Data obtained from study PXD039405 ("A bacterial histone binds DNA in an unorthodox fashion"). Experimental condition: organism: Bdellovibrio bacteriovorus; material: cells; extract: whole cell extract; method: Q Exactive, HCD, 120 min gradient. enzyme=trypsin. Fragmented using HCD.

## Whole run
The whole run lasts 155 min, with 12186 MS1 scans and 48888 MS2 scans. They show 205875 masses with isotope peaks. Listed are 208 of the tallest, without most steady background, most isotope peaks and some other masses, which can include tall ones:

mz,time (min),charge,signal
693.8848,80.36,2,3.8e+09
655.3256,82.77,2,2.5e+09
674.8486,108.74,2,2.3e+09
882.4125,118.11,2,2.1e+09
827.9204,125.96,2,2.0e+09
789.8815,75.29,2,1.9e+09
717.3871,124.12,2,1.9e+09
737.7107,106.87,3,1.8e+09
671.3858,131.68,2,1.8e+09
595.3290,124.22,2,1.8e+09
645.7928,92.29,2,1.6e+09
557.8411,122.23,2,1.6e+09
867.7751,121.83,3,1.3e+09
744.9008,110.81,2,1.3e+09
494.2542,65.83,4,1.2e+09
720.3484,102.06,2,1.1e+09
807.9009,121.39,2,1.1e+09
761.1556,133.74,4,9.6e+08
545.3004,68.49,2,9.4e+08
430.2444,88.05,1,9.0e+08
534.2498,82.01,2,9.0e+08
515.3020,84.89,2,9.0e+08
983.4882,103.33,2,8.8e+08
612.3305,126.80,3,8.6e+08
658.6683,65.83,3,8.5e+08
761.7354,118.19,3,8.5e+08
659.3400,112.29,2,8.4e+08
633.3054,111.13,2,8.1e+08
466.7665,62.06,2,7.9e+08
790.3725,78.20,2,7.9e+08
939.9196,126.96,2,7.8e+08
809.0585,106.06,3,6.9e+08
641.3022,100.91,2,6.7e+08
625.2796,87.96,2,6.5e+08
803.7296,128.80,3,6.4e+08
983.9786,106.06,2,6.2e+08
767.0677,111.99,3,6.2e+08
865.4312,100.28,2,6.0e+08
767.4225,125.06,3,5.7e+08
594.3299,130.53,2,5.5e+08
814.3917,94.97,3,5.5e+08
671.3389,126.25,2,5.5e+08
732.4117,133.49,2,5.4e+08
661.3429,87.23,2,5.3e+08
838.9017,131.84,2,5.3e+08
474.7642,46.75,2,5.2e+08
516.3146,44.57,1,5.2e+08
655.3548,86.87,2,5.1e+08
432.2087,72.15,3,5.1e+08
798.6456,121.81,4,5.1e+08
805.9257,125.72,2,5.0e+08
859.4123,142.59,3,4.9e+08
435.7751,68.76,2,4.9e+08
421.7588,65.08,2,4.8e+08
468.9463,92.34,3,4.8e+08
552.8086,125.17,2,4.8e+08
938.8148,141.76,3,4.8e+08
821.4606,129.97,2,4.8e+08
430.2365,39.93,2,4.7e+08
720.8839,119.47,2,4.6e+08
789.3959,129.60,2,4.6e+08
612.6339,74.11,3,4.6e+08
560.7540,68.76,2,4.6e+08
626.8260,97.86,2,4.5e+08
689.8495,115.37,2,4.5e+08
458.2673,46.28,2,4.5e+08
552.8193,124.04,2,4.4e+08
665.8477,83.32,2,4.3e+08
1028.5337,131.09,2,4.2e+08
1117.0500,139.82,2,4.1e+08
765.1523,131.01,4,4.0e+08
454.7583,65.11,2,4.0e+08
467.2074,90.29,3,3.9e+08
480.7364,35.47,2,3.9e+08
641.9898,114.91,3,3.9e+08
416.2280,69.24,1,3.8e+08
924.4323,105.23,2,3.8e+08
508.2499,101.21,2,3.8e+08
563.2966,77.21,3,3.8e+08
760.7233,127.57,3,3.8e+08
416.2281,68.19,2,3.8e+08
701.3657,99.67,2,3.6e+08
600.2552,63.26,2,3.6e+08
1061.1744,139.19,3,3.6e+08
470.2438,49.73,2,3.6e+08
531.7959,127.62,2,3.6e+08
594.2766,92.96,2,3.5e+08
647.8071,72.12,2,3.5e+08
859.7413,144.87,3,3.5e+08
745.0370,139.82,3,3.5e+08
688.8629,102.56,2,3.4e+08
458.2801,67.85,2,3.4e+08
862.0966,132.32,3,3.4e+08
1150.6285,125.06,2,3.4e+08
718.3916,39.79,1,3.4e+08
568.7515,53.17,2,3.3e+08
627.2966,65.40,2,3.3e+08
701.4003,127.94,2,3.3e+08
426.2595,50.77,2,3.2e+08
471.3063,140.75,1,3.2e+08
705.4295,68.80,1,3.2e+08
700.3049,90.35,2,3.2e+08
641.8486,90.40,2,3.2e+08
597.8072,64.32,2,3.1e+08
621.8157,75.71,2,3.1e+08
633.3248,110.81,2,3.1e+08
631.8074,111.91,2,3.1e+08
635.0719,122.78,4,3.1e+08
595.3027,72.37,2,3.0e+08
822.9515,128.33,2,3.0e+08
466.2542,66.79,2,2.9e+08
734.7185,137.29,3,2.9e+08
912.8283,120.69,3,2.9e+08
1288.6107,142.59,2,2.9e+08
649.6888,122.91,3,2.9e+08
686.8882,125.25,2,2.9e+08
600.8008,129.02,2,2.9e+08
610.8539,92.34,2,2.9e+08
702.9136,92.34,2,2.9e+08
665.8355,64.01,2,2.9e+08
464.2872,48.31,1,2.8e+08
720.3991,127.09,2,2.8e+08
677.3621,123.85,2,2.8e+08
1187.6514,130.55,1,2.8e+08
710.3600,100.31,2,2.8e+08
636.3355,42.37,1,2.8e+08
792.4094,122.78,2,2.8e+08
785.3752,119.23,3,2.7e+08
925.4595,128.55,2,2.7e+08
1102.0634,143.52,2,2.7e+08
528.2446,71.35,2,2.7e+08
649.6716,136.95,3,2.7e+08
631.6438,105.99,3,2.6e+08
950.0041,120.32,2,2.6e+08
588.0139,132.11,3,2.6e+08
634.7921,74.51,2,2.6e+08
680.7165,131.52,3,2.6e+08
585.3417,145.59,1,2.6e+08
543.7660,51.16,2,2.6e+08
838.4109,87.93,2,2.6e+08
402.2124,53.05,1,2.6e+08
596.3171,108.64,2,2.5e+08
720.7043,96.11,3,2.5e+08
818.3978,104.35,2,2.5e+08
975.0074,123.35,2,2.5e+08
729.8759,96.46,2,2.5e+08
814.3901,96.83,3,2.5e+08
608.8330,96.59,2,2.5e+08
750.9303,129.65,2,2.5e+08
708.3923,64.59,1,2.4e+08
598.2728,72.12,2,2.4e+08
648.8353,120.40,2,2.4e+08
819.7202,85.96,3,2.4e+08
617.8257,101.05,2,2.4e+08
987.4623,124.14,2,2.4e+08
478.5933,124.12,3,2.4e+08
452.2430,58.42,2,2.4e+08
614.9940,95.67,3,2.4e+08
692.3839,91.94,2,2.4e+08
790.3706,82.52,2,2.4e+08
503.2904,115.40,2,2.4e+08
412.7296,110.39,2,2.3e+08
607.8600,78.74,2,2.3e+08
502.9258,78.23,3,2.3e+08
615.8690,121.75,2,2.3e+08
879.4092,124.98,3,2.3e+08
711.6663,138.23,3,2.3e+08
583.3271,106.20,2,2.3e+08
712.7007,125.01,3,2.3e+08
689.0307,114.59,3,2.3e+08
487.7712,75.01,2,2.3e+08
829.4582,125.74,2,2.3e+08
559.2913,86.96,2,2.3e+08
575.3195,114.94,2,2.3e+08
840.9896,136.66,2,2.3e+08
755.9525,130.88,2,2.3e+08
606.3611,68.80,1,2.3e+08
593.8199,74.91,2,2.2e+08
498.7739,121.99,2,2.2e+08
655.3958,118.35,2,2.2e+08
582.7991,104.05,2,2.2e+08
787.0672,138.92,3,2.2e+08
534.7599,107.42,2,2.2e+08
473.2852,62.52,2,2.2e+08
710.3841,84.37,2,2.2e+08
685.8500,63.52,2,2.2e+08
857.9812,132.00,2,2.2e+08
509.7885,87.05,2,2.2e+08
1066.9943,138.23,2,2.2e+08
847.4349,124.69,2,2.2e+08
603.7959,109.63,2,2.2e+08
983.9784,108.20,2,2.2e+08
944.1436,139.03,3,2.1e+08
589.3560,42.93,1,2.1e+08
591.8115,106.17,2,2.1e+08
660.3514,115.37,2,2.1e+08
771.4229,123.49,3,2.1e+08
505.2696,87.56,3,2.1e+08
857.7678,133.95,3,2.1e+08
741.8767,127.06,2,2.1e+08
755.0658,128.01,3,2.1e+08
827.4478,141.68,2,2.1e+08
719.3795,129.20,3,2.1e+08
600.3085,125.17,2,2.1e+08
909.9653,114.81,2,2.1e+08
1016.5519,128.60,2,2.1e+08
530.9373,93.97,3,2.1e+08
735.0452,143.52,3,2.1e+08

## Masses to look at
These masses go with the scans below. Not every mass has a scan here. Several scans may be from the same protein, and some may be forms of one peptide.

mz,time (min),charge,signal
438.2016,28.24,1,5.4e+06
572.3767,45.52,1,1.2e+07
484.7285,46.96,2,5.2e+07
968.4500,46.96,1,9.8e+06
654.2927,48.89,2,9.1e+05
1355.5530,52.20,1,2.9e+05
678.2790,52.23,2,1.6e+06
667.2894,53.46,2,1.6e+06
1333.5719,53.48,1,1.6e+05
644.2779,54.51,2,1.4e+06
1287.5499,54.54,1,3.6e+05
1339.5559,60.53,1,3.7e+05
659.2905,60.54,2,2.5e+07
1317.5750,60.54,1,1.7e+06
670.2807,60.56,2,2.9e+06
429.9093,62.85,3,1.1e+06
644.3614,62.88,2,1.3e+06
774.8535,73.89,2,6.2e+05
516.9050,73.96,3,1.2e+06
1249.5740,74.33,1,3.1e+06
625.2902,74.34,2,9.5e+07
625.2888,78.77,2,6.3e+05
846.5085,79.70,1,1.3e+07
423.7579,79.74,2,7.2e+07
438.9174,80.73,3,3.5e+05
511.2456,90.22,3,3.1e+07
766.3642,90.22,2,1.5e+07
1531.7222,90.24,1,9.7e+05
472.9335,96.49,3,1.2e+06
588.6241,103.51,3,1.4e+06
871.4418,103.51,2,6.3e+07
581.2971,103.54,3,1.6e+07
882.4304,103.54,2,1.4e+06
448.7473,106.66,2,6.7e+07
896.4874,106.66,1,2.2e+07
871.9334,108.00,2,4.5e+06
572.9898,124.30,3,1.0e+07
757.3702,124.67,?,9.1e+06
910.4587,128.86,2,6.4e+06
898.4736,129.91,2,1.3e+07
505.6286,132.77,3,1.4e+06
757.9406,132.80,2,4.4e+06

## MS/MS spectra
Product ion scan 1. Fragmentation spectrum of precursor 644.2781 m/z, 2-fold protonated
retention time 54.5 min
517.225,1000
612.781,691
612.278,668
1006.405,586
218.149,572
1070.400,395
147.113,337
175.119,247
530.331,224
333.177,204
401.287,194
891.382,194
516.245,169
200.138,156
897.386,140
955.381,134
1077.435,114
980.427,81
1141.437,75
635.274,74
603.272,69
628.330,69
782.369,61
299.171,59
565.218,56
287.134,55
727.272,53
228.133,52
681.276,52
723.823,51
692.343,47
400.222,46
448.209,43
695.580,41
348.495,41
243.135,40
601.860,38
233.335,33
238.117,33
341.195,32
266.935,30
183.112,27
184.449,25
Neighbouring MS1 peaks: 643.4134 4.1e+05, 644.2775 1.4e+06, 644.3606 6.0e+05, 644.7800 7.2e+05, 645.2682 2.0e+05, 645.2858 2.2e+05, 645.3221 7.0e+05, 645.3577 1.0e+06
Suggested sequence: SGVM(+15.99)DGAALDDAK with a sodium ion in place of a proton (+21.982 Da) (unlocalised)
Posterior probability: 90%
Source protein: Large ribosomal subunit protein uL10 (rplJ, Q6MJ05)
Matched peaks:
y1	147.113
y2-H2O	200.138
y2	218.149
y3	333.177
y4	448.209
precursor-CH4SO 2+	612.278
precursor-CH4SO 2+ isotope	612.781
precursor-H2O 2+	635.274
b8	727.272
b10-CH4SO	891.382
y9	897.386
b10	955.381
y10-CH4SO	980.427
b11-CH4SO	1006.405
b11	1070.400
b12	1141.437

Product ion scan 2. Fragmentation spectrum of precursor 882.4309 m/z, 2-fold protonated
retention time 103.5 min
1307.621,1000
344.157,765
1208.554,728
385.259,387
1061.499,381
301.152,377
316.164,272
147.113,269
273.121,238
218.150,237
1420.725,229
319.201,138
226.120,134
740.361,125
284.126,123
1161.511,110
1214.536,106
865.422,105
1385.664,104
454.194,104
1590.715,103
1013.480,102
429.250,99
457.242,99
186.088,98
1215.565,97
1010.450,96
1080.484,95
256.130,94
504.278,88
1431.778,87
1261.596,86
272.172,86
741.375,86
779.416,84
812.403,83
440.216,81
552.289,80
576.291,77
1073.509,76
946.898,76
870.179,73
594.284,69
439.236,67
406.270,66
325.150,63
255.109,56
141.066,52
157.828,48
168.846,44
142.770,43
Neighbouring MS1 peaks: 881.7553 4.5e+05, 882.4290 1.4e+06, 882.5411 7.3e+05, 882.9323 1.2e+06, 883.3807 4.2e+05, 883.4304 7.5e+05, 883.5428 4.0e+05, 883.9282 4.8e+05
Suggested sequence: GTNAIVFSYGEVNATAK + a sodium ion in place of a proton (+21.982 Da) (site open)
Posterior probability: 90%
Source protein: Large ribosomal subunit protein uL10 (rplJ, Q6MJ05)
Matched peaks:
b2-H2O	141.066
y1	147.113
internal-NA	186.088
y2	218.150
b3-H2O	255.109
b3	273.121
a4	316.164
y3	319.201
b4	344.157
b5-H2O	439.236
b5-NH3	440.216
b5	457.242
y5	504.278
y10	1061.499
b11	1161.511
y11	1208.554
y12	1307.621
y13	1420.725

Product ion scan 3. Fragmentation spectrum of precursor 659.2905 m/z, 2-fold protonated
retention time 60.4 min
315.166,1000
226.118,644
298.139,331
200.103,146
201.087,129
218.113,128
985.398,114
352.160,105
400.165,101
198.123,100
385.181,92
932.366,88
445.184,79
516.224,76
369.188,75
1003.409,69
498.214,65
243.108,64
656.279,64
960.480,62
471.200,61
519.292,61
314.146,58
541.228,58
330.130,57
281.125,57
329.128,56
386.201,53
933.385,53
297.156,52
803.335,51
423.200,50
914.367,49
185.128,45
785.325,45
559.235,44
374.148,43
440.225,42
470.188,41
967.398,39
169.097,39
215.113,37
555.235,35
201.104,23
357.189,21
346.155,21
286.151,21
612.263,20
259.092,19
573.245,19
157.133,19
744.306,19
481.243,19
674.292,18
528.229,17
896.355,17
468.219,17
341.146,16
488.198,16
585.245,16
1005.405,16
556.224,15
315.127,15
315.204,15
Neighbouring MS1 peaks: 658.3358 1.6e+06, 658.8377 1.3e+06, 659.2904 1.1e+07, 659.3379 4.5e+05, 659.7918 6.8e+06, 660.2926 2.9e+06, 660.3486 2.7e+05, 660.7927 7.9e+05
Suggested sequence: MGGGAAAGTEEAPQA
Posterior probability: 99%
Source protein: Large ribosomal subunit protein uL10 (rplJ, Q6MJ05)
Matched peaks:
internal-AP	169.097
internal-PQ-CO	198.123
y2-H2O	200.103
y2-NH3	201.087
y2-H2O isotope	201.104
y2	218.113
internal-PQ	226.118
internal-GGGA	243.108
internal-EE	259.092
y3-H2O	297.156
y3-NH3	298.139
y3	315.166
internal-EEA	330.130
a5	346.155
b5	374.148
y4	386.201
b6	445.184
b7-H2O	498.214
b7	516.224
b8-H2O	555.235
b8	573.245
b9-H2O	656.279
b9	674.292
b10-H2O	785.325
b10	803.335
b11-H2O	914.367
b12-H2O	985.398
b12	1003.409

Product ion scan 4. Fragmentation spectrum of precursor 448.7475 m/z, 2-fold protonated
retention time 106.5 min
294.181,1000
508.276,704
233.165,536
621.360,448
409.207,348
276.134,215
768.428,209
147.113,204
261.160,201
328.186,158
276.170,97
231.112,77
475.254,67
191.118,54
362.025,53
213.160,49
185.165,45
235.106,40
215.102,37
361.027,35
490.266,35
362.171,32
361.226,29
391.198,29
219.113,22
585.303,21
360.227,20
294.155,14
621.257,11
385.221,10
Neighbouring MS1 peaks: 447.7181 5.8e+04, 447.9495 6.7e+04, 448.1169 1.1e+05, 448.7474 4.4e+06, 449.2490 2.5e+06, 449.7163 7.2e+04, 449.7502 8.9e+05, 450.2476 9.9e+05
Suggested sequence: GAFIVDFK
Posterior probability: 99%
Source protein: Large ribosomal subunit protein uL10 (rplJ, Q6MJ05)
Matched peaks:
y1	147.113
internal-IV-CO	185.165
internal-AF-CO	191.118
internal-IV	213.160
internal-VD	215.102
internal-AF	219.113
internal-FI-CO	233.165
internal-FI	261.160
b3	276.134
y2-H2O	276.170
y2	294.181
internal-IVD	328.186
internal-FIV	360.227
internal-VDF	362.171
y3-H2O	391.198
y3	409.207
internal-FIVD	475.254
y4-H2O	490.266
y4	508.276
b6-H2O	585.303
y5	621.360
y6	768.428

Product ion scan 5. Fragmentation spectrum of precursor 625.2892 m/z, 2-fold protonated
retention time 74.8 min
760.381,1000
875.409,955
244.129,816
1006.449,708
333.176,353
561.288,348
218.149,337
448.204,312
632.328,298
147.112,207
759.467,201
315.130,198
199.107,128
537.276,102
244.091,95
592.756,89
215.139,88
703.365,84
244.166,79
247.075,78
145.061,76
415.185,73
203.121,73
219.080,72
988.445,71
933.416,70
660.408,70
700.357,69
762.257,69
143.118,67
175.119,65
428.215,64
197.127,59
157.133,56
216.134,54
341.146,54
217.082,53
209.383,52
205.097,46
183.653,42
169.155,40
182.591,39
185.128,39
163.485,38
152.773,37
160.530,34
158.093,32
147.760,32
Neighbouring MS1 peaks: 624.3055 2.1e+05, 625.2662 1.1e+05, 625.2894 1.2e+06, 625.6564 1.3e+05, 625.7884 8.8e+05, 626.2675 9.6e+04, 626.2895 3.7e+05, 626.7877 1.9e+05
Against scan 1, this peptide measures about 37.98 Da lighter. Recurring here: that scan's y1, y2, y3 and y4.
Suggested sequence: SGVMDGAALDDAK
Posterior probability: 99%
Source protein: Large ribosomal subunit protein uL10 (rplJ, Q6MJ05)
Matched peaks:
b2	145.061
y1	147.112
internal-AL-CO	157.133
internal-AL	185.128
a3	216.134
y2	218.149
internal-MD-CO	219.080
internal-DGA	244.091
b3	244.129
internal-MD	247.075
internal-DGAA	315.130
y3	333.176
y4	448.204
y5	561.288
y6	632.328
y7	703.365
y8	760.381
y9	875.409
y10-H2O	988.445
y10	1006.449

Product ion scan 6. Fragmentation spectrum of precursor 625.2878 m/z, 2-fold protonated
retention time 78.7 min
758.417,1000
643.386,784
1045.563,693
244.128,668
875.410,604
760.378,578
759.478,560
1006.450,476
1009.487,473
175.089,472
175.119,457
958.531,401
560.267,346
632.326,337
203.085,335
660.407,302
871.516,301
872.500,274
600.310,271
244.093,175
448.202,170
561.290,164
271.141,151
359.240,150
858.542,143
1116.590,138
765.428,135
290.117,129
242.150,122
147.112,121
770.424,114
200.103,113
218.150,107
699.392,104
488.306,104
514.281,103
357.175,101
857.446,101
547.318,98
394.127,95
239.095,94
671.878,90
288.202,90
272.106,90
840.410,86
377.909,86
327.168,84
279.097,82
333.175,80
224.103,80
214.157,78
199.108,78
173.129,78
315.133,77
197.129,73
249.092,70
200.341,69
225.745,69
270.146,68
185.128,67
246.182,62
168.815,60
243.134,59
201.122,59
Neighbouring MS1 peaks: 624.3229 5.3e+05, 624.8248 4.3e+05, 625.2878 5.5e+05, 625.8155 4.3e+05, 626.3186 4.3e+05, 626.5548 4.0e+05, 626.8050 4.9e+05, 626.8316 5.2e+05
The same precursor as scan 5, but 4 min later. Shared peaks include scan 5's y2, y3, y4, y5, y6, y8, y9 and y10.
Suggested sequence: SGVMDGAALDDAK
Posterior probability: 99%
Source protein: Large ribosomal subunit protein uL10 (rplJ, Q6MJ05)
Matched peaks:
y1	147.112
internal-GAA	200.103
y2-NH3	201.122
y2	218.150
internal-DGA	244.093
b3	244.128
y3	333.175
y4	448.202
y5	561.290
y6	632.326
y8	760.378
y9	875.410
y10	1006.450
Likely interfering peptide: MASSLDGQVALR/2 at m/z 624.32, with y1 175.119, b2 203.085, y2 288.202, b3 290.117, y3 359.240, y6 643.386, y7 758.417, y9 958.531, y10 1045.563

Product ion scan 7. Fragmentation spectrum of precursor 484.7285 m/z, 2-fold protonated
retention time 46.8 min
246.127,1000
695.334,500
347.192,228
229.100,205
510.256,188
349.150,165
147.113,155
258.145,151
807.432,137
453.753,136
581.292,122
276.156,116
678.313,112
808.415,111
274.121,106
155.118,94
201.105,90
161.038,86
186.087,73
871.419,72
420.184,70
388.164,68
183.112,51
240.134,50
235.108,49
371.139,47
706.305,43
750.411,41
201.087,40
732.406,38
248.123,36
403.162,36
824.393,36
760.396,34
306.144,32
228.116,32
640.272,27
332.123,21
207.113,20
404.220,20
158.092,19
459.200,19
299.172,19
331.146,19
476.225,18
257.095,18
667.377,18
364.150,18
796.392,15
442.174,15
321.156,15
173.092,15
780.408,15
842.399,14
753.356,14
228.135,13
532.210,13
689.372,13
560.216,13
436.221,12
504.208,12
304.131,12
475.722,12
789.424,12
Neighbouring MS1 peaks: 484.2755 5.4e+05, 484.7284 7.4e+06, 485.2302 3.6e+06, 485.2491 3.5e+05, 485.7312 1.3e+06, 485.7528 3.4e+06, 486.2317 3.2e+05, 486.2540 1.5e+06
Suggested sequence: C(+57.02)LNAYAEK
Posterior probability: 99%
Source protein: Large ribosomal subunit protein uL10 (rplJ, Q6MJ05)
Matched peaks:
y1	147.113
internal-NA-CO	158.092
internal-AE-CO	173.092
internal-NA	186.087
internal-AE	201.087
internal-AY-CO	207.113
internal-LN	228.135
internal-AY	235.108
a2	246.127
y2-H2O	258.145
b2	274.121
y2	276.156
internal-LNA	299.172
internal-AYA	306.144
y3	347.192
internal-NAY	349.150
internal-YAE	364.150
b3-NH3	371.139
b3	388.164
internal-NAYA	420.184
b4-NH3	442.174
b4	459.200
precursor-H2O 2+	475.722
y4	510.256
y5	581.292
y6-NH3	678.313
y6	695.334
y7	808.415

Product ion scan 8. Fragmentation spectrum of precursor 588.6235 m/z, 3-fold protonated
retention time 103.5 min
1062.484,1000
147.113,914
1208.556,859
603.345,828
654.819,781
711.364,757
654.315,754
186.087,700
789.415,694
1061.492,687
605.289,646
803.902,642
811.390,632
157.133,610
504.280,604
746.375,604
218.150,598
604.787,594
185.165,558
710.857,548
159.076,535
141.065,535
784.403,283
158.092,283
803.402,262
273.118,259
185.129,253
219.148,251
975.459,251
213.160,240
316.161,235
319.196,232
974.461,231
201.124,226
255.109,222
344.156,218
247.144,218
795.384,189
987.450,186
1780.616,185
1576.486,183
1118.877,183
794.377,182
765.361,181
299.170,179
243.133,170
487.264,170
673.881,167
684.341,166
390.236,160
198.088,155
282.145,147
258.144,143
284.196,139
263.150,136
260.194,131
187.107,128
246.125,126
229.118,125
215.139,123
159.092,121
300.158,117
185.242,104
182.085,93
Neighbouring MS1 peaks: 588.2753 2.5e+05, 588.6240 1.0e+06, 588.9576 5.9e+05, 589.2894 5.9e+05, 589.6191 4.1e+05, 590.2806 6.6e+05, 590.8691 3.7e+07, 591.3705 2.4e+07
Same neutral mass as scan 2, in a different charge state and at about the same time. Shared peaks include that scan's b3, b4, y1, y2, y3, y5, y10 and y11.
Suggested sequence: GTNAIVFSYGEVNATAK + a sodium ion in place of a proton (+21.982 Da) (site open)
Posterior probability: 90%
Source protein: Large ribosomal subunit protein uL10 (rplJ, Q6MJ05)
Matched peaks:
b2-H2O	141.065
y1	147.113
internal-AI-CO	157.133
internal-NA-CO	158.092
b2	159.076
internal-AI	185.129
internal-IV-CO	185.165
internal-NA	186.087
y4-NH3 2+	187.107
y2-NH3	201.124
internal-IV	213.160
y2	218.150
internal-VF-CO	219.148
internal-VF	247.144
b3-H2O	255.109
b3	273.118
internal-AIV	284.196
internal-NAI	299.170
a4	316.161
y3	319.196
b4	344.156
y4	390.236
y5	504.280
y6	603.345
y11 2+	604.787
y11 2+ isotope	605.289
y12 2+	654.315
y12 2+ isotope	654.819
y13 2+	710.857
y13 2+ isotope	711.364
y14 2+	746.375
y15 2+	803.402
y8	811.390
y9	974.461
y9 isotope	975.459
y10	1061.492
y11	1208.556

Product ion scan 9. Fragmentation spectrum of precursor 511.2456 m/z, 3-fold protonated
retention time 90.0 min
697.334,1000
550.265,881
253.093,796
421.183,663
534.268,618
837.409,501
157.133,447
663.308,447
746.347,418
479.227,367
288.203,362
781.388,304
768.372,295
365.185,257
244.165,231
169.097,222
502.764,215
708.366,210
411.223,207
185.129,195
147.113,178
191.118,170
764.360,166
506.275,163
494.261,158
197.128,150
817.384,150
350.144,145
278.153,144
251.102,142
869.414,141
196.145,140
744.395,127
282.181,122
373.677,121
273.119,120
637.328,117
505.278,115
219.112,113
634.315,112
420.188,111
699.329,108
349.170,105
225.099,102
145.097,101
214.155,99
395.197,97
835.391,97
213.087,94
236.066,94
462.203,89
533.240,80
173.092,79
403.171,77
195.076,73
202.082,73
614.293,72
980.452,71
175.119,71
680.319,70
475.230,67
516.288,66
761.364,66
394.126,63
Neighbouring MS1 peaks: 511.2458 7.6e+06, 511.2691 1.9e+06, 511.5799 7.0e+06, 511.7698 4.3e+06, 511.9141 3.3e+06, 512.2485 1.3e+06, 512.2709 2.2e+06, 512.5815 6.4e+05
Suggested sequence: DHPAIETAFANSMK
Posterior probability: 99%
Source protein: Large ribosomal subunit protein uL10 (rplJ, Q6MJ05)
Matched peaks:
internal-TA-CO	145.097
y1	147.113
internal-AI-CO	157.133
internal-PA	169.097
internal-TA	173.092
internal-AI	185.129
internal-AF-CO	191.118
internal-NS	202.082
internal-AF	219.112
a2	225.099
b2	253.093
internal-ANS	273.119
y2	278.153
internal-PAI	282.181
y6 2+	349.170
b3	350.144
y3	365.185
b7-H2O 2+	373.677
b4-H2O	403.171
internal-PAIE	411.223
internal-FANS	420.188
b4	421.183
y4-NH3	462.203
y4	479.227
a5	506.275
y5-NH3	533.240
b5	534.268
y5	550.265
b6	663.308
y6	697.334
b7-H2O	746.347
b7	764.360
y7	768.372
b8-H2O	817.384
b8	835.391
y8	869.414
y9-H2O	980.452

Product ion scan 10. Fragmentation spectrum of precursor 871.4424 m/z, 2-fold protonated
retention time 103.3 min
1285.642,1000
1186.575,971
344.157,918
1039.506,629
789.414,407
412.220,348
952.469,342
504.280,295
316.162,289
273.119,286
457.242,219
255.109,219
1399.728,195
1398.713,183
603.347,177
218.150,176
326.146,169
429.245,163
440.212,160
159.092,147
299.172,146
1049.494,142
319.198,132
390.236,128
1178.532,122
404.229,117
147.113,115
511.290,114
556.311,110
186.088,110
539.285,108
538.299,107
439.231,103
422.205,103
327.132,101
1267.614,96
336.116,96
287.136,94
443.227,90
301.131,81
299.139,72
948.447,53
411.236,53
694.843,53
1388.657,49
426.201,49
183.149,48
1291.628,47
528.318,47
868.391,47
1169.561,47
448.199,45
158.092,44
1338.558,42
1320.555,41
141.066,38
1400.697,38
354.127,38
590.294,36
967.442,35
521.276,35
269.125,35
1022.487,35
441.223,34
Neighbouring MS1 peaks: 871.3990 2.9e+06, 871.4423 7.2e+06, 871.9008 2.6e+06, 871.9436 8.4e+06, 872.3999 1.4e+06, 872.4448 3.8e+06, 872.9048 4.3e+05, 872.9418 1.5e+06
Against scan 2, this peptide measures about 21.98 Da lighter. Shared peaks include scan 2's b3, b4, b5, y1, y2, y3 and y5. Moved by the same mass: that scan's y10 to 1039.506, y11 to 1186.575, y12 to 1285.642.
Suggested sequence: GTNAIVFSYGEVNATAK
Posterior probability: 99%
Source protein: Large ribosomal subunit protein uL10 (rplJ, Q6MJ05)
Matched peaks:
b2-H2O	141.066
y1	147.113
internal-NA-CO	158.092
internal-NA	186.088
y2	218.150
b3-H2O	255.109
internal-TNA-H2O	269.125
b3	273.119
internal-TNA	287.136
internal-NAI	299.172
a4	316.162
y3	319.198
b4-H2O	326.146
b4-NH3	327.132
b4	344.157
y4	390.236
a5	429.245
b5-H2O	439.231
b5-NH3	440.212
b5	457.242
y5	504.280
a6	528.318
b6-H2O	538.299
b6-NH3	539.285
b6	556.311
y6	603.347
y8	789.414
y9	952.469
y10-NH3	1022.487
y10	1039.506
y11	1186.575
y12	1285.642

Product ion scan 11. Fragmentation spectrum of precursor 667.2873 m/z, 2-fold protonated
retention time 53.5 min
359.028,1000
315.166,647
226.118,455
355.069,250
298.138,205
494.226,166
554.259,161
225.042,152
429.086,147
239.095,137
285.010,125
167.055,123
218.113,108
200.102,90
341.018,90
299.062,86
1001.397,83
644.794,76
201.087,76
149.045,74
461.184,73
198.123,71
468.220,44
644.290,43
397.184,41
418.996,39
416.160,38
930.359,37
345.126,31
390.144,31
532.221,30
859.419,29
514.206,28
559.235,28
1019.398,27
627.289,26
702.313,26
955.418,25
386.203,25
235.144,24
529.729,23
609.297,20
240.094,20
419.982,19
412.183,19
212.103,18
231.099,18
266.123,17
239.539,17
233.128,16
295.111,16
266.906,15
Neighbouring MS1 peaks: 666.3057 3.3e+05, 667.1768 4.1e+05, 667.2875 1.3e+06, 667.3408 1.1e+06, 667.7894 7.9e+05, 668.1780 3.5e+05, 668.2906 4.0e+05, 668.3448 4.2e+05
Against scan 3, the neutral mass is about 15.99 Da heavier. Recurring here: scan 3's y2, y3 and y4. Moved by the same mass: that scan's b5 to 390.144, b6 to 461.184, b7 to 532.221, b12 to 1019.398.
Suggested sequence: M(+15.99)GGGAAAGTEEAPQA
Posterior probability: 99%
Source protein: Large ribosomal subunit protein uL10 (rplJ, Q6MJ05)
Matched peaks:
y2-H2O	200.102
y2-NH3	201.087
y2	218.113
y3-NH3	298.138
y3	315.166
y4	386.203
b5	390.144
b6-CH4SO	397.184
b6	461.184
b7-CH4SO	468.220
b7-H2O	514.206
b7	532.221
y6	644.290
b11-H2O	930.359
b12-CH4SO	955.418
b12-H2O	1001.397
b12	1019.398

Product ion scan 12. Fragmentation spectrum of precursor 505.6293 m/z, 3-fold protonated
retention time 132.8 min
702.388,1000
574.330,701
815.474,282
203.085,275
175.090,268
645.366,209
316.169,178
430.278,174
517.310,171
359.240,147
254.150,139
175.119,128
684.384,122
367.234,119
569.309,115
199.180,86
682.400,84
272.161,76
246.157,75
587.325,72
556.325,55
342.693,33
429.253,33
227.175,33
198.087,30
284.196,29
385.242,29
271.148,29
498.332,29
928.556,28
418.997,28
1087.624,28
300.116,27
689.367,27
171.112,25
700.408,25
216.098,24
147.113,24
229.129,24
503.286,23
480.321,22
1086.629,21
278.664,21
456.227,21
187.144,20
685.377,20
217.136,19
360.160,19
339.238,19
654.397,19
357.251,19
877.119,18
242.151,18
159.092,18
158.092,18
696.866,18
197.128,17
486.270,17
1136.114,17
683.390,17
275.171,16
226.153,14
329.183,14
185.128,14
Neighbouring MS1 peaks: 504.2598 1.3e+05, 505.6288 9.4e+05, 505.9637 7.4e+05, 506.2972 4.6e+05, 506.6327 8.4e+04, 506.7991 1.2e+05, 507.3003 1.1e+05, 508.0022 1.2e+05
Suggested sequence: AMLLGTLLGAGSALAR
Posterior probability: 99%
Source protein: Large ribosomal subunit protein uL10 (rplJ, Q6MJ05)
Matched peaks:
y1-NH3	158.092
internal-LG	171.112
a2	175.090
y1	175.119
internal-AL	185.128
internal-AGS-H2O	198.087
internal-LL-CO	199.180
b2	203.085
internal-AGS	216.098
internal-LL	227.175
y2-NH3	229.129
internal-LGA	242.151
y2	246.157
internal-LGT-H2O	254.150
internal-LGT	272.161
y6-H2O 2+	278.664
internal-LLG	284.196
b3	316.169
internal-GSAL	329.183
y8-H2O 2+	342.693
y3	359.240
internal-LLGT	385.242
b4	429.253
y4	430.278
b5	486.270
y5	517.310
y6-H2O	556.325
b6-H2O	569.309
y6	574.330
b6	587.325
y7	645.366
b7-H2O	682.400
y8-H2O	684.384
b7	700.408
y8	702.388
y9	815.474
y10	928.556
y12	1086.629
y12 isotope	1087.624

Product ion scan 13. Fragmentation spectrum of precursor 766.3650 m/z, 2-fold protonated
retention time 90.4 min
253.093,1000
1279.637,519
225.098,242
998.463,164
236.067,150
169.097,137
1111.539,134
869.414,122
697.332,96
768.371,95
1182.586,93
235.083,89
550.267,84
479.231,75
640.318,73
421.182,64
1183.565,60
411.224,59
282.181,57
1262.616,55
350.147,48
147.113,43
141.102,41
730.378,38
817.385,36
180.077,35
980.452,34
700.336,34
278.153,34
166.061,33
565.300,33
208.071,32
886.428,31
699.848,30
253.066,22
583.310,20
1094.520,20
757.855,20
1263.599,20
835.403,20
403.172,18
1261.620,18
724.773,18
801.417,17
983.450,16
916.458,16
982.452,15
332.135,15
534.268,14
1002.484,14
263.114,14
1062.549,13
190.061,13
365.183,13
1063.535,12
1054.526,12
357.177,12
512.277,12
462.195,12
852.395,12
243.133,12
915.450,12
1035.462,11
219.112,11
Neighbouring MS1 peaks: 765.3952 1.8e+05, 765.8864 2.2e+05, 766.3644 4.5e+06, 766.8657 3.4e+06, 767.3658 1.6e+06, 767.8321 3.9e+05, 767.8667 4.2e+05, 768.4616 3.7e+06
The same neutral mass as scan 9, in a different charge state and at about the same time. Shared peaks include that scan's y1, y2, y3, y4, y5, y6, y7 and y8.
Suggested sequence: DHPAIETAFANSMK
Posterior probability: 99%
Source protein: Large ribosomal subunit protein uL10 (rplJ, Q6MJ05)
Matched peaks:
internal-PA-CO	141.102
y1	147.113
internal-PA	169.097
internal-AF	219.112
a2	225.098
b2-H2O	235.083
internal-IE	243.133
b2	253.093
y2	278.153
internal-PAI	282.181
b3-H2O	332.135
b3	350.147
y3	365.183
b4-H2O	403.172
internal-PAIE	411.224
b4	421.182
y4-NH3	462.195
y4	479.231
b5	534.268
y5	550.267
internal-PAIETA	583.310
y12 2+	640.318
y6	697.332
y13-H2O 2+	699.848
y13-NH3 2+	700.336
precursor-NH3 2+	757.855
y7	768.371
b8-H2O	817.385
b8	835.403
y8-NH3	852.395
y8	869.414
y9-H2O	980.452
b9	982.452
b9 isotope	983.450
y9	998.463
y10-NH3	1094.520
y10	1111.539
y11	1182.586
y12-H2O	1261.620
y12-NH3	1262.616
y12	1279.637

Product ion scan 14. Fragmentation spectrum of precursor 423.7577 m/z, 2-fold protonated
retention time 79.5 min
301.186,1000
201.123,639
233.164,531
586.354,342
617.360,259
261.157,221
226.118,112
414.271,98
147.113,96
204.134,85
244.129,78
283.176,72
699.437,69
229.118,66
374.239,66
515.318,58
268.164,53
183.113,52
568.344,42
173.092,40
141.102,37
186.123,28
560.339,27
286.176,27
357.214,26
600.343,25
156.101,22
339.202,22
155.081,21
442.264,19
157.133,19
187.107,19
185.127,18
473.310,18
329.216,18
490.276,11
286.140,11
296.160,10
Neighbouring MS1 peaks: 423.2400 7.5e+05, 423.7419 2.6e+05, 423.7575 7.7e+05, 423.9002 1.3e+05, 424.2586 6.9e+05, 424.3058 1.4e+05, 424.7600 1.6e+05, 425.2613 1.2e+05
Suggested sequence: FLATLPGK
Posterior probability: 99%
Source protein: Large ribosomal subunit protein uL10 (rplJ, Q6MJ05)
Matched peaks:
y1	147.113
internal-PG	155.081
internal-LA-CO	157.133
internal-AT	173.092
internal-LA	185.127
y2-H2O	186.123
y2-NH3	187.107
y2	204.134
a2	233.164
b2	261.157
internal-LPG	268.164
y3-H2O	283.176
internal-LAT	286.176
y3	301.186
y4	414.271
y5	515.318
y6-H2O	568.344
y6	586.354
y7	699.437
Likely interfering peptide: DLGSVLNK/2 at m/z 423.24, with b2 229.118, b3 286.140, y3 374.239, y4 473.310, y5 560.339, y6 617.360

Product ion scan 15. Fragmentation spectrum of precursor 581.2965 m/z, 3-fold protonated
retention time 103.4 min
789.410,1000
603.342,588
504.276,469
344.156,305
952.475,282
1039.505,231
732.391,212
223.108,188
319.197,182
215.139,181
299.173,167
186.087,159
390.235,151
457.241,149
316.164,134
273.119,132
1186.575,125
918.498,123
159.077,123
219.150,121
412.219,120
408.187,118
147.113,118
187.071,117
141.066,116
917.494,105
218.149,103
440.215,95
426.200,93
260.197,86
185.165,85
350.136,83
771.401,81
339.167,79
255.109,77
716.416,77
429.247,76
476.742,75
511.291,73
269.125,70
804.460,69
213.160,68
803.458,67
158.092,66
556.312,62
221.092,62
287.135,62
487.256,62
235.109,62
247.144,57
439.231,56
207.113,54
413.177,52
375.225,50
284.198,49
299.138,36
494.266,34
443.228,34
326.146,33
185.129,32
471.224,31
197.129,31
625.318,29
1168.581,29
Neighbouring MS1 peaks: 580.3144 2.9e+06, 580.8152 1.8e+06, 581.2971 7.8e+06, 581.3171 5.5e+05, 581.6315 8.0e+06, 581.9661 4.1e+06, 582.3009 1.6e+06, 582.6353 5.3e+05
The same neutral mass as scan 10, at another charge and at about the same time. The peaks in common include scan 10's y3, y4, y5, y6, y8, y9, y10 and y11.
Suggested sequence: GTNAIVFSYGEVNATAK
Posterior probability: 99%
Source protein: Large ribosomal subunit protein uL10 (rplJ, Q6MJ05)
Matched peaks:
b2-H2O	141.066
y1	147.113
internal-NA-CO	158.092
b2	159.077
internal-AI	185.129
internal-IV-CO	185.165
internal-NA	186.087
internal-GE	187.071
internal-FS-CO	207.113
internal-IV	213.160
y2	218.149
internal-VF-CO	219.150
internal-YG	221.092
internal-FS	235.109
internal-VF	247.144
b3-H2O	255.109
internal-TNA-H2O	269.125
b3	273.119
internal-AIV	284.198
internal-TNA	287.135
internal-NAI	299.173
a4	316.164
y3	319.197
b4-H2O	326.146
b4	344.156
internal-YGE	350.136
y4	390.235
a5	429.247
b5-H2O	439.231
b5-NH3	440.215
b5	457.241
y9 2+	476.742
y5-NH3	487.256
y5	504.276
b6	556.312
y6	603.342
y7	732.391
y8-H2O	771.401
y8	789.410
y9	952.475
y10	1039.505
y11	1186.575

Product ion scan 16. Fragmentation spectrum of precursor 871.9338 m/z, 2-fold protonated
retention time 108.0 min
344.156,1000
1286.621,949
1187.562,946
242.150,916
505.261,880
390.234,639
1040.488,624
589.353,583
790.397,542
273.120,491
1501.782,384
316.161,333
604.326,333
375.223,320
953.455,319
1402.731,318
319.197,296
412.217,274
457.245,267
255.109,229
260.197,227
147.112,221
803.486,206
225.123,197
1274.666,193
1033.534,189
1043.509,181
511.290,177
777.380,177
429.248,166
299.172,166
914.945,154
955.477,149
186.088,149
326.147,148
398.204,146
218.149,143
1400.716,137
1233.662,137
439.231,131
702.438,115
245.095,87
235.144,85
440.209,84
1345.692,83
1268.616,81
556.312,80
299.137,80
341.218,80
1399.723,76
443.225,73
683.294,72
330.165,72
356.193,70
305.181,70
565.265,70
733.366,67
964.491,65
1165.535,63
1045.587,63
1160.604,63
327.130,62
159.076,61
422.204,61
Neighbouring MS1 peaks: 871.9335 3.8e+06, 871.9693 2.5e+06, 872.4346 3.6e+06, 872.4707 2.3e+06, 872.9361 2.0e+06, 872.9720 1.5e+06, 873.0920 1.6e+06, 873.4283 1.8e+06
Relative to scan 10, the neutral mass is about 0.98 Da heavier. Shared peaks include scan 10's b3, b4, b5, b6, y1, y2, y3 and y4. Shifted by that mass: scan 10's y5 to 505.261, y6 to 604.326, y10 to 1040.488, y11 to 1187.562, y12 to 1286.621.
Suggested sequence: GTNAIVFSYGEVN(+0.98)ATAK
Posterior probability: 99%
Source protein: Large ribosomal subunit protein uL10 (rplJ, Q6MJ05)
Matched peaks:
y1	147.112
b2	159.076
internal-NA	186.088
y2	218.149
b3-H2O	255.109
b3	273.120
internal-NAI	299.172
a4	316.161
y3	319.197
b4-H2O	326.147
b4-NH3	327.130
b4	344.156
y4	390.234
a5	429.248
b5-H2O	439.231
b5-NH3	440.209
b5	457.245
y5	505.261
b6	556.312
y6	604.326
y7	733.366
b8	790.397
b9	953.455
y10	1040.488
y11	1187.562
y12-H2O	1268.616
y12	1286.621
y13	1399.723

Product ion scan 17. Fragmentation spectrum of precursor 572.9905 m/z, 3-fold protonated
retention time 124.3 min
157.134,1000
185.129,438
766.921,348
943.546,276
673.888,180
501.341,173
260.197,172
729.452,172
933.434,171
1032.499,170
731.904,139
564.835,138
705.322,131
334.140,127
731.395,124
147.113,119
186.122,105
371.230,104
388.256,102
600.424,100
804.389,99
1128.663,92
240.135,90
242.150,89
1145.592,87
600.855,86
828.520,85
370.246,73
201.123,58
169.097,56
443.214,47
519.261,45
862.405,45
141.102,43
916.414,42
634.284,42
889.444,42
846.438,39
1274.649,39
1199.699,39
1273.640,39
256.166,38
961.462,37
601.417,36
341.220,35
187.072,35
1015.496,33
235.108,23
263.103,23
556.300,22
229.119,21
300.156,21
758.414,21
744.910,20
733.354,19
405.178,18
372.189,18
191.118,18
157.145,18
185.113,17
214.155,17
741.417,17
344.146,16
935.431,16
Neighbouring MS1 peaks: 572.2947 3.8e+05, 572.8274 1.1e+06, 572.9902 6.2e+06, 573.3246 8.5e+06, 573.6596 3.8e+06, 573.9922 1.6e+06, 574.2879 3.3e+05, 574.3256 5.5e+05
Suggested sequence: ALADFAK(+57.02)DVEVLQIK
Posterior probability: 90%
Source protein: Large ribosomal subunit protein uL10 (rplJ, Q6MJ05)
Matched peaks:
y1	147.113
a2	157.134
b2	185.129
internal-AD	187.072
internal-VE-CO	201.123
internal-LQ-CO	214.155
internal-VE	229.119
internal-DF-CO	235.108
internal-LQ	242.150
b3	256.166
y2	260.197
internal-DF	263.103
internal-LAD	300.156
internal-ADF	334.140
internal-VLQ	341.220
internal-DVE	344.146
y3-H2O	370.246
y3-NH3	371.230
internal-AK(+57.02)D	372.189
y3	388.256
internal-ADFA	405.178
internal-DVEV	443.214
y4	501.341
y9 2+	564.835
y11 2+	673.888
y6	729.452
y12 2+	731.395
y13-NH3 2+	758.414
y13 2+	766.921
y7	828.520
b8	889.444
y8	943.546
y9	1128.663
y10	1199.699

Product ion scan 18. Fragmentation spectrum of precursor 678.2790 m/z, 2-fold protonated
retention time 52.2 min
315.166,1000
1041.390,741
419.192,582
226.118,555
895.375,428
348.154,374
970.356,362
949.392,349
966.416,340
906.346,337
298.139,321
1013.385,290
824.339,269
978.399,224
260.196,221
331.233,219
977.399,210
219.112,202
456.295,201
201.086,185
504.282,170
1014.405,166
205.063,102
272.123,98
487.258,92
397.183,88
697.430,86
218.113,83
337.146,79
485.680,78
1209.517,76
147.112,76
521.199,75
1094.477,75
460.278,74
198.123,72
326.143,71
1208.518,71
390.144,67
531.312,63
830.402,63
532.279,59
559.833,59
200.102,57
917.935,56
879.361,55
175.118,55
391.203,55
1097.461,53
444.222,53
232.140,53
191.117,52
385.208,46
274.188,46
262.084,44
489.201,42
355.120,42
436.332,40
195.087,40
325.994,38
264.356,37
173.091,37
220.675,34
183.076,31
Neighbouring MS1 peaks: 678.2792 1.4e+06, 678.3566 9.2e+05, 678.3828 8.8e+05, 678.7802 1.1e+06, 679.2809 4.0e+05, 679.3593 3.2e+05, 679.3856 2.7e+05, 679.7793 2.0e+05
Against scan 11, the neutral mass is about 21.98 Da heavier. Shared peaks include scan 11's b5, y2 and y3. Shifted by that mass: scan 11's b12 to 1041.390.
Suggested sequence: M(+15.99)GGGAAAGTEEAPQA with a sodium ion in place of a proton (+21.982 Da); the site is not settled
Posterior probability: 90%
Source protein: Large ribosomal subunit protein uL10 (rplJ, Q6MJ05)
Matched peaks:
internal-PQ-CO	198.123
y2-H2O	200.102
y2-NH3	201.086
b2	205.063
y2	218.113
internal-PQ	226.118
b3	262.084
y3-NH3	298.139
y3	315.166
b5-CH4SO	326.143
b5	390.144
b6-CH4SO	397.183
y8	824.339
y9	895.375
y10-NH3	949.392
y10	966.416
b11	970.356
b12-CH4SO	977.399
b12-CH4SO isotope	978.399
b12	1041.390
y12	1094.477
y14	1208.518
y14 isotope	1209.517

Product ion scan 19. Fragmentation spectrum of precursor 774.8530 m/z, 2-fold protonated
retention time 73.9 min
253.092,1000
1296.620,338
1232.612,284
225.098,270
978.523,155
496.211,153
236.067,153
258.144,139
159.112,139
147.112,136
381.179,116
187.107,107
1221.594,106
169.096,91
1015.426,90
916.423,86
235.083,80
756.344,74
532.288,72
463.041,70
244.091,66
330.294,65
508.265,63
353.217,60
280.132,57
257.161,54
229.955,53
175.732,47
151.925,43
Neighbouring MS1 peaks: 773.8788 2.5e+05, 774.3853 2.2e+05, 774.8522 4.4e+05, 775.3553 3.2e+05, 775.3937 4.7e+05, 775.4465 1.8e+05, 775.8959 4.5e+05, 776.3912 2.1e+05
Against scan 13, the neutral mass is about 16.98 Da heavier. Shared peaks include that scan's b2 and y1. Moved by the same mass: scan 13's y4 to 496.211, y9 to 1015.426, y12 to 1296.620.
Suggested sequence: DHPAIETAFAN(+0.98)SM(+15.99)K
Posterior probability: 80%
Source protein: Large ribosomal subunit protein uL10 (rplJ, Q6MJ05), if the peptide is right
Matched peaks:
y1	147.112
internal-PA	169.096
a2	225.098
b2-H2O	235.083
b2	253.092
y3	381.179
y4	496.211
y9	1015.426
y12-CH4SO	1232.612
y12	1296.620

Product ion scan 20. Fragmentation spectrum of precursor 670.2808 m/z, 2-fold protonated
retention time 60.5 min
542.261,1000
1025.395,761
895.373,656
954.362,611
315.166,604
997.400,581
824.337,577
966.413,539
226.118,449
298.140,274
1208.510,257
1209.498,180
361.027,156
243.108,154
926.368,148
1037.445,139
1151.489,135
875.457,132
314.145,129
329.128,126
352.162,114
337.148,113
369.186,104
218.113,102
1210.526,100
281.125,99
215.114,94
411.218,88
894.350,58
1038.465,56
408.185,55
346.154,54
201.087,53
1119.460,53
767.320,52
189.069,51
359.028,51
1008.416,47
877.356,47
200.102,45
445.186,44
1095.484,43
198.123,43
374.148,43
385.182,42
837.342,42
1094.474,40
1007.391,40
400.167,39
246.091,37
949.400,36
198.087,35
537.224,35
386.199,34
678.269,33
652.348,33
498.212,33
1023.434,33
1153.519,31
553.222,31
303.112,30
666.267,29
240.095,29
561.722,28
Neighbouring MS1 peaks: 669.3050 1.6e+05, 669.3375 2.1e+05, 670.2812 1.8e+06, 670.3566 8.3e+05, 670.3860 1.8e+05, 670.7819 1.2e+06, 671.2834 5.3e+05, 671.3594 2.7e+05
Compared with scan 18, the neutral mass is about 16.00 Da lighter. Shared peaks include that scan's y2, y3, y8, y9, y10, y12 and y14. Shifted by that mass: scan 18's b2 to 189.069, b3 to 246.091, b5 to 374.148, b11 to 954.362, b12 to 1025.395.
Suggested sequence: MGGGAAAGTEEAPQA with a sodium ion in place of a proton (+21.982 Da) (unlocalised)
Posterior probability: 90%
Source protein: Large ribosomal subunit protein uL10 (rplJ, Q6MJ05)
Matched peaks:
b2	189.069
internal-PQ-CO	198.123
y2-H2O	200.102
y2-NH3	201.087
y2	218.113
internal-PQ	226.118
internal-GGGA	243.108
b3	246.091
y3-NH3	298.140
b4	303.112
y3	315.166
a5	346.154
b5	374.148
y4	386.199
b6	445.186
b7-H2O	498.212
y5	537.224
y6	666.267
y7	767.320
y8	824.337
y9-H2O	877.356
y9	895.373
a11	926.368
y10-NH3	949.400
b11	954.362
y10	966.413
a12	997.400
b12-H2O	1007.391
b12	1025.395
y11	1037.445
y12	1094.474
y12 isotope	1095.484
y13	1151.489
y14	1208.510

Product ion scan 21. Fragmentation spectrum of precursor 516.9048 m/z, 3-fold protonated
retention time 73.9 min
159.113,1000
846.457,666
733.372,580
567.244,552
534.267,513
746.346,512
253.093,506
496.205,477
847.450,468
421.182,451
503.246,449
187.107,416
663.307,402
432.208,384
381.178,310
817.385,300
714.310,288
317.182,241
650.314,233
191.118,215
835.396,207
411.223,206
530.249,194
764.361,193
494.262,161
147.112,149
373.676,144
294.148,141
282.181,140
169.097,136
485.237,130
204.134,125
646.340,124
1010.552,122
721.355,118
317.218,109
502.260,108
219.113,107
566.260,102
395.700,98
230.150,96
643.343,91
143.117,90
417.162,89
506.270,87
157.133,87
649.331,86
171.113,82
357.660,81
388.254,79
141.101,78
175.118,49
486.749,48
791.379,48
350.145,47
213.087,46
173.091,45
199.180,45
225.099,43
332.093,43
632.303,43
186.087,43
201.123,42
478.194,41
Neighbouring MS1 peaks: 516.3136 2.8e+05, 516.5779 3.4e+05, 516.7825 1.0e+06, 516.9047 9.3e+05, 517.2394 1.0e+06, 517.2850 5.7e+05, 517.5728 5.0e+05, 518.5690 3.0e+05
Relative to scan 13, the neutral mass is about 16.98 Da heavier. Recurring here: scan 13's b2, b3, b4, b5, b8 and y1. Shifted by that mass: scan 13's y4 to 496.205, y5 to 567.244, y6 to 714.310.
Suggested sequence: DHPAIETAFAN(+0.98)SM(+15.99)K
Posterior probability: 99%
Source protein: Large ribosomal subunit protein uL10 (rplJ, Q6MJ05)
Matched peaks:
internal-PA-CO	141.101
y1	147.112
internal-PA	169.097
internal-TA	173.091
internal-AF-CO	191.118
internal-AF	219.113
a2	225.099
y2-CH4SO	230.150
b2	253.093
internal-PAI	282.181
y2	294.148
y3-CH4SO	317.182
b3	350.145
y6 2+	357.660
b7-H2O 2+	373.676
y3	381.178
internal-PAIE	411.223
b4	421.182
y4-CH4SO	432.208
y4-H2O	478.194
y4	496.205
y5-CH4SO	503.246
a5	506.270
b5	534.267
y5	567.244
y6-CH4SO	650.314
b6	663.307
y6	714.310
y7-CH4SO	721.355
b7-H2O	746.346
b7	764.361
b8-H2O	817.385
b8	835.396

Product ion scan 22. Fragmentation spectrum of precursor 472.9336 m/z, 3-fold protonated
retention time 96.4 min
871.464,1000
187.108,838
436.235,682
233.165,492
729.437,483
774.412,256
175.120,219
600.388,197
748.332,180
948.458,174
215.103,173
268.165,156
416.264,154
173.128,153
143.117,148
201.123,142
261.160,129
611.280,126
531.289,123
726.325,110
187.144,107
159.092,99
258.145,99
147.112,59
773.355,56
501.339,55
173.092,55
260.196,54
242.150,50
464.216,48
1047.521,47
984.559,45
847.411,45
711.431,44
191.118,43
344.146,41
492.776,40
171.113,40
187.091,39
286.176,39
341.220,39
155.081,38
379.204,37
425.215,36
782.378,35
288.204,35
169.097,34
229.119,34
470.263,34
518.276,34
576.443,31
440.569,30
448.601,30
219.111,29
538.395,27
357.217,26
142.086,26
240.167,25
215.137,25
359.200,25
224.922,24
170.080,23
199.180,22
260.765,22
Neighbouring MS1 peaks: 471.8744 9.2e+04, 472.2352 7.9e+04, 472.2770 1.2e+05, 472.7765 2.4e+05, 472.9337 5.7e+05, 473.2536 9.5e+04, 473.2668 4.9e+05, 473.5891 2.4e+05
Relative to scan 14, this peptide measures about 570.28 Da heavier. Shared peaks include that scan's b2. Moved by the same mass: that scan's y2 to 774.412 (y6 here), y3 to 871.464 (y7 here), y4 to 984.559 (y8 here).
Suggested sequence: FLATLPGK(+58.01)DQLR
Posterior probability: 75%
Source protein: Large ribosomal subunit protein uL10 (rplJ, Q6MJ05), if the peptide is right
Matched peaks:
internal-PG	155.081
internal-AT	173.092
y1	175.120
a2	233.165
internal-QL	242.150
b2	261.160
internal-LPG	268.165
internal-LAT	286.176
y2	288.204
y5 2+	359.200
y3	416.264
y7 2+	436.235
y8 2+	492.776
y4	531.289
y6	774.412
y7	871.464
y8	984.559

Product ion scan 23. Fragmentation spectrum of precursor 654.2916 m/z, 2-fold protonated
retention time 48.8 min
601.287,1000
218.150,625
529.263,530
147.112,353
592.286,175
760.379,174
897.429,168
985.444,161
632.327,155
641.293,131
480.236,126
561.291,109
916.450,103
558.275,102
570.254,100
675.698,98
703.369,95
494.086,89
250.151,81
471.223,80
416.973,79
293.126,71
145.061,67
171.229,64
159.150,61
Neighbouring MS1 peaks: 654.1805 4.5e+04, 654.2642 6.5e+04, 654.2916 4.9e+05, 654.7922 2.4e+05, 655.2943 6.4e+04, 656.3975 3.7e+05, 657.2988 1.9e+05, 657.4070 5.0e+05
Suggested sequence: SGVMDGEALDDAK
Posterior probability: 75%
Source protein: a variant or close relative of Large ribosomal subunit protein uL10 (rplJ, Q6MJ05), if the peptide is right
Matched peaks:
b2	145.061
y1	147.112
y2	218.150
y5	561.291
y6	632.327

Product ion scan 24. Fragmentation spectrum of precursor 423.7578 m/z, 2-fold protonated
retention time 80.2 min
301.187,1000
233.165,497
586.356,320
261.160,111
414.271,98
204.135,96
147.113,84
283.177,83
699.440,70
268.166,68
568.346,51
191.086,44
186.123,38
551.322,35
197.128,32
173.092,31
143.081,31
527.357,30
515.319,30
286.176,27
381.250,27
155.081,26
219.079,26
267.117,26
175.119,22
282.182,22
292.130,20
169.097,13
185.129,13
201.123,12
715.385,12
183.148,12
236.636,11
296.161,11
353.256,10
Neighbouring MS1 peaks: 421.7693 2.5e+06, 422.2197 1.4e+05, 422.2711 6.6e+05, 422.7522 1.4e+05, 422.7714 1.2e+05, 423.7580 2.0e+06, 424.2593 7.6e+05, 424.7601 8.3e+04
The same precursor as scan 14. Shared peaks include that scan's b2, y1, y2, y3, y4, y5, y6 and y7.
Suggested sequence: FLATLPGK
Posterior probability: 99%
Source protein: Large ribosomal subunit protein uL10 (rplJ, Q6MJ05)
Matched peaks:
y1	147.113
internal-PG	155.081
internal-AT	173.092
internal-LA	185.129
y2-H2O	186.123
y2	204.135
a2	233.165
b2	261.160
internal-LPG	268.166
y3-H2O	283.177
internal-LAT	286.176
y3	301.187
y4	414.271
y5	515.319
y6-H2O	568.346
y6	586.356
y7	699.440

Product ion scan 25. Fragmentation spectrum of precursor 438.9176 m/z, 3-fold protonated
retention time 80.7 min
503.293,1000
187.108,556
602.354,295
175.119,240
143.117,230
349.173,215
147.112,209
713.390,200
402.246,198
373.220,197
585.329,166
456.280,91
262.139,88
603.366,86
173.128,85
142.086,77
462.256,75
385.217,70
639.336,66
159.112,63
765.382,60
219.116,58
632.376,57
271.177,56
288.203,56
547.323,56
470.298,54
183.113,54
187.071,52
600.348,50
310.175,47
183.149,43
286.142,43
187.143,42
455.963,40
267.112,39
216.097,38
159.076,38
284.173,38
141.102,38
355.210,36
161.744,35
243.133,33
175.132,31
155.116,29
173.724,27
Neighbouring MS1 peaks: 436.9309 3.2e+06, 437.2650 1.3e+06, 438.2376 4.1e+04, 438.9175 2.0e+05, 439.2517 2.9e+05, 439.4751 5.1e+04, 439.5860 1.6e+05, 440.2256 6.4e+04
Suggested sequence: GIK(+58.01)VEQVTNLR
Posterior probability: 70%
Source protein: Large ribosomal subunit protein uL10 (rplJ, Q6MJ05), if the peptide is right
Matched peaks:
a2	143.117
y1	175.119
internal-TN	216.097
y2-NH3	271.177
y2	288.203
y3-NH3	385.217
y3	402.246
b4	456.280
y4	503.293
b5	585.329
y5	602.354
b6	713.390

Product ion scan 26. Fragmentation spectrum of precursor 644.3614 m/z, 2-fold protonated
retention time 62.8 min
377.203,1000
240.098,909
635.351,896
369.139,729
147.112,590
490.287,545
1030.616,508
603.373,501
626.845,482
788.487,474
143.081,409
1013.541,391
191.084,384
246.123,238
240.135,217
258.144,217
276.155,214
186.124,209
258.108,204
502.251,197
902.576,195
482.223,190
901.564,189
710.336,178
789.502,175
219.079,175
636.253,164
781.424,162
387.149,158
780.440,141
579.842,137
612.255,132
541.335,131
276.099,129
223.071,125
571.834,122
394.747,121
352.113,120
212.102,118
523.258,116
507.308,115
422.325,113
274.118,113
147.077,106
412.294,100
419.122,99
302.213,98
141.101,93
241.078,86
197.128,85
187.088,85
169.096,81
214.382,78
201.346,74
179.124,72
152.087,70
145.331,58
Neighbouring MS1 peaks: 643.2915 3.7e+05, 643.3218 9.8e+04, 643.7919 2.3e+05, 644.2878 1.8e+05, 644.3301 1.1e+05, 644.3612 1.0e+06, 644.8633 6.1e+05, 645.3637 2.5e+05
Suggested sequence: EQEIK(+57.02)LITEK
Posterior probability: 90%
Source protein: Large ribosomal subunit protein uL10 (rplJ, Q6MJ05)
Matched peaks:
y1	147.112
b2-H2O	240.098
b2-NH3	241.078
b2	258.108
y2-H2O	258.144
y2	276.155
b3-H2O	369.139
y3	377.203
b3	387.149
y6 2+	394.747
internal-IK(+57.02)L	412.294
b4-H2O	482.223
y4	490.287
internal-EIK(+57.02)L	541.335
y9 2+	579.842
y5	603.373
precursor-H2O 2+	635.351
y6	788.487
y7	901.564
y8	1030.616

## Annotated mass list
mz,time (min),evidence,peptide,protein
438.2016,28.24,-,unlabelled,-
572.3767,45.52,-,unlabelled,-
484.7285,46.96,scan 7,C(+57.02)LNAYAEK,rplJ
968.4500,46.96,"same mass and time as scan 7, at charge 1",C(+57.02)LNAYAEK,rplJ
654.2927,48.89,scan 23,SGVMDGEALDDAK (uncertain),"a variant or close relative of rplJ, if the peptide is right"
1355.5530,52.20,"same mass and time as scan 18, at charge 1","M(+15.99)GGGAAAGTEEAPQA plus a sodium ion in place of a proton (+21.982 Da), site not determined",rplJ
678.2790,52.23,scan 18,M(+15.99)GGGAAAGTEEAPQA with a sodium ion in place of a proton (+21.982 Da); the site is not settled,rplJ
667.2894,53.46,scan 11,M(+15.99)GGGAAAGTEEAPQA,rplJ
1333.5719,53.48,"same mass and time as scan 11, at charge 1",M(+15.99)GGGAAAGTEEAPQA,rplJ
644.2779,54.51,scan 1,SGVM(+15.99)DGAALDDAK + a sodium ion in place of a proton (+21.982 Da) (site open),rplJ
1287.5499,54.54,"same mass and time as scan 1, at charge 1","SGVM(+15.99)DGAALDDAK and a sodium ion in place of a proton (+21.982 Da), position not fixed by the fragments",rplJ
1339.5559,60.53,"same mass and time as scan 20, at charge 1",MGGGAAAGTEEAPQA with a sodium ion in place of a proton (+21.982 Da); the site is not settled,rplJ
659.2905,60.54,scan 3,MGGGAAAGTEEAPQA,rplJ
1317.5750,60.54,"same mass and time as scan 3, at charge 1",MGGGAAAGTEEAPQA,rplJ
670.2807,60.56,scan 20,MGGGAAAGTEEAPQA with a sodium ion in place of a proton (+21.982 Da); the site is not settled,rplJ
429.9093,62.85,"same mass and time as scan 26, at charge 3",EQEIK(+57.02)LITEK,rplJ
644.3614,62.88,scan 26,EQEIK(+57.02)LITEK,rplJ
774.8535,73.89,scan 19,DHPAIETAFAN(+0.98)SM(+15.99)K (uncertain),"rplJ, if the peptide is right"
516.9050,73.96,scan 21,DHPAIETAFAN(+0.98)SM(+15.99)K,rplJ
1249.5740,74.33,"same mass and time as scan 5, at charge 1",SGVMDGAALDDAK,rplJ
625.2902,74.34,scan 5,SGVMDGAALDDAK,rplJ
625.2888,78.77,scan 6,SGVMDGAALDDAK,rplJ
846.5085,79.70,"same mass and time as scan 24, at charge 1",FLATLPGK,rplJ
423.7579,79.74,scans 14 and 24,FLATLPGK,rplJ
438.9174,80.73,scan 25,GIK(+58.01)VEQVTNLR (uncertain),"rplJ, if the peptide is right"
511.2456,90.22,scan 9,DHPAIETAFANSMK,rplJ
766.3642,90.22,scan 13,DHPAIETAFANSMK,rplJ
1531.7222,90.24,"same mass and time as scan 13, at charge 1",DHPAIETAFANSMK,rplJ
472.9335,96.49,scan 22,FLATLPGK(+58.01)DQLR (uncertain),"rplJ, if the peptide is right"
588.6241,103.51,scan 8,"GTNAIVFSYGEVNATAK, carrying a sodium ion in place of a proton (+21.982 Da) at an undetermined site",rplJ
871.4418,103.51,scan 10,GTNAIVFSYGEVNATAK,rplJ
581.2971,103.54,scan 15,GTNAIVFSYGEVNATAK,rplJ
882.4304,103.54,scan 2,"GTNAIVFSYGEVNATAK plus a sodium ion in place of a proton (+21.982 Da), site not determined",rplJ
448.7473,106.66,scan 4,GAFIVDFK,rplJ
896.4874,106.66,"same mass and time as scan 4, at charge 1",GAFIVDFK,rplJ
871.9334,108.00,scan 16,GTNAIVFSYGEVN(+0.98)ATAK,rplJ
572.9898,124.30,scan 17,ALADFAK(+57.02)DVEVLQIK,rplJ
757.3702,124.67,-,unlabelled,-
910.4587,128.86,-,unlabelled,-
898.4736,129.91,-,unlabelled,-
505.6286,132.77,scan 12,AMLLGTLLGAGSALAR,rplJ
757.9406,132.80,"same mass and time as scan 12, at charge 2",AMLLGTLLGAGSALAR,rplJ

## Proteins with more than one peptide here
- Scans 1, 2, 3, 4, 5, 6, 7, 8, 9, 10, 11, 12, 13, 14, 15, 16, 17, 18, 20, 21, 24 and 26: 10 peptides of Large ribosomal subunit protein uL10 (rplJ, Q6MJ05). These scans cover residues 14-23, 29-36, 71-129, 132-139 and 144-182 of its 182 residues. Scans 19, 22, 23 and 25 may belong here too.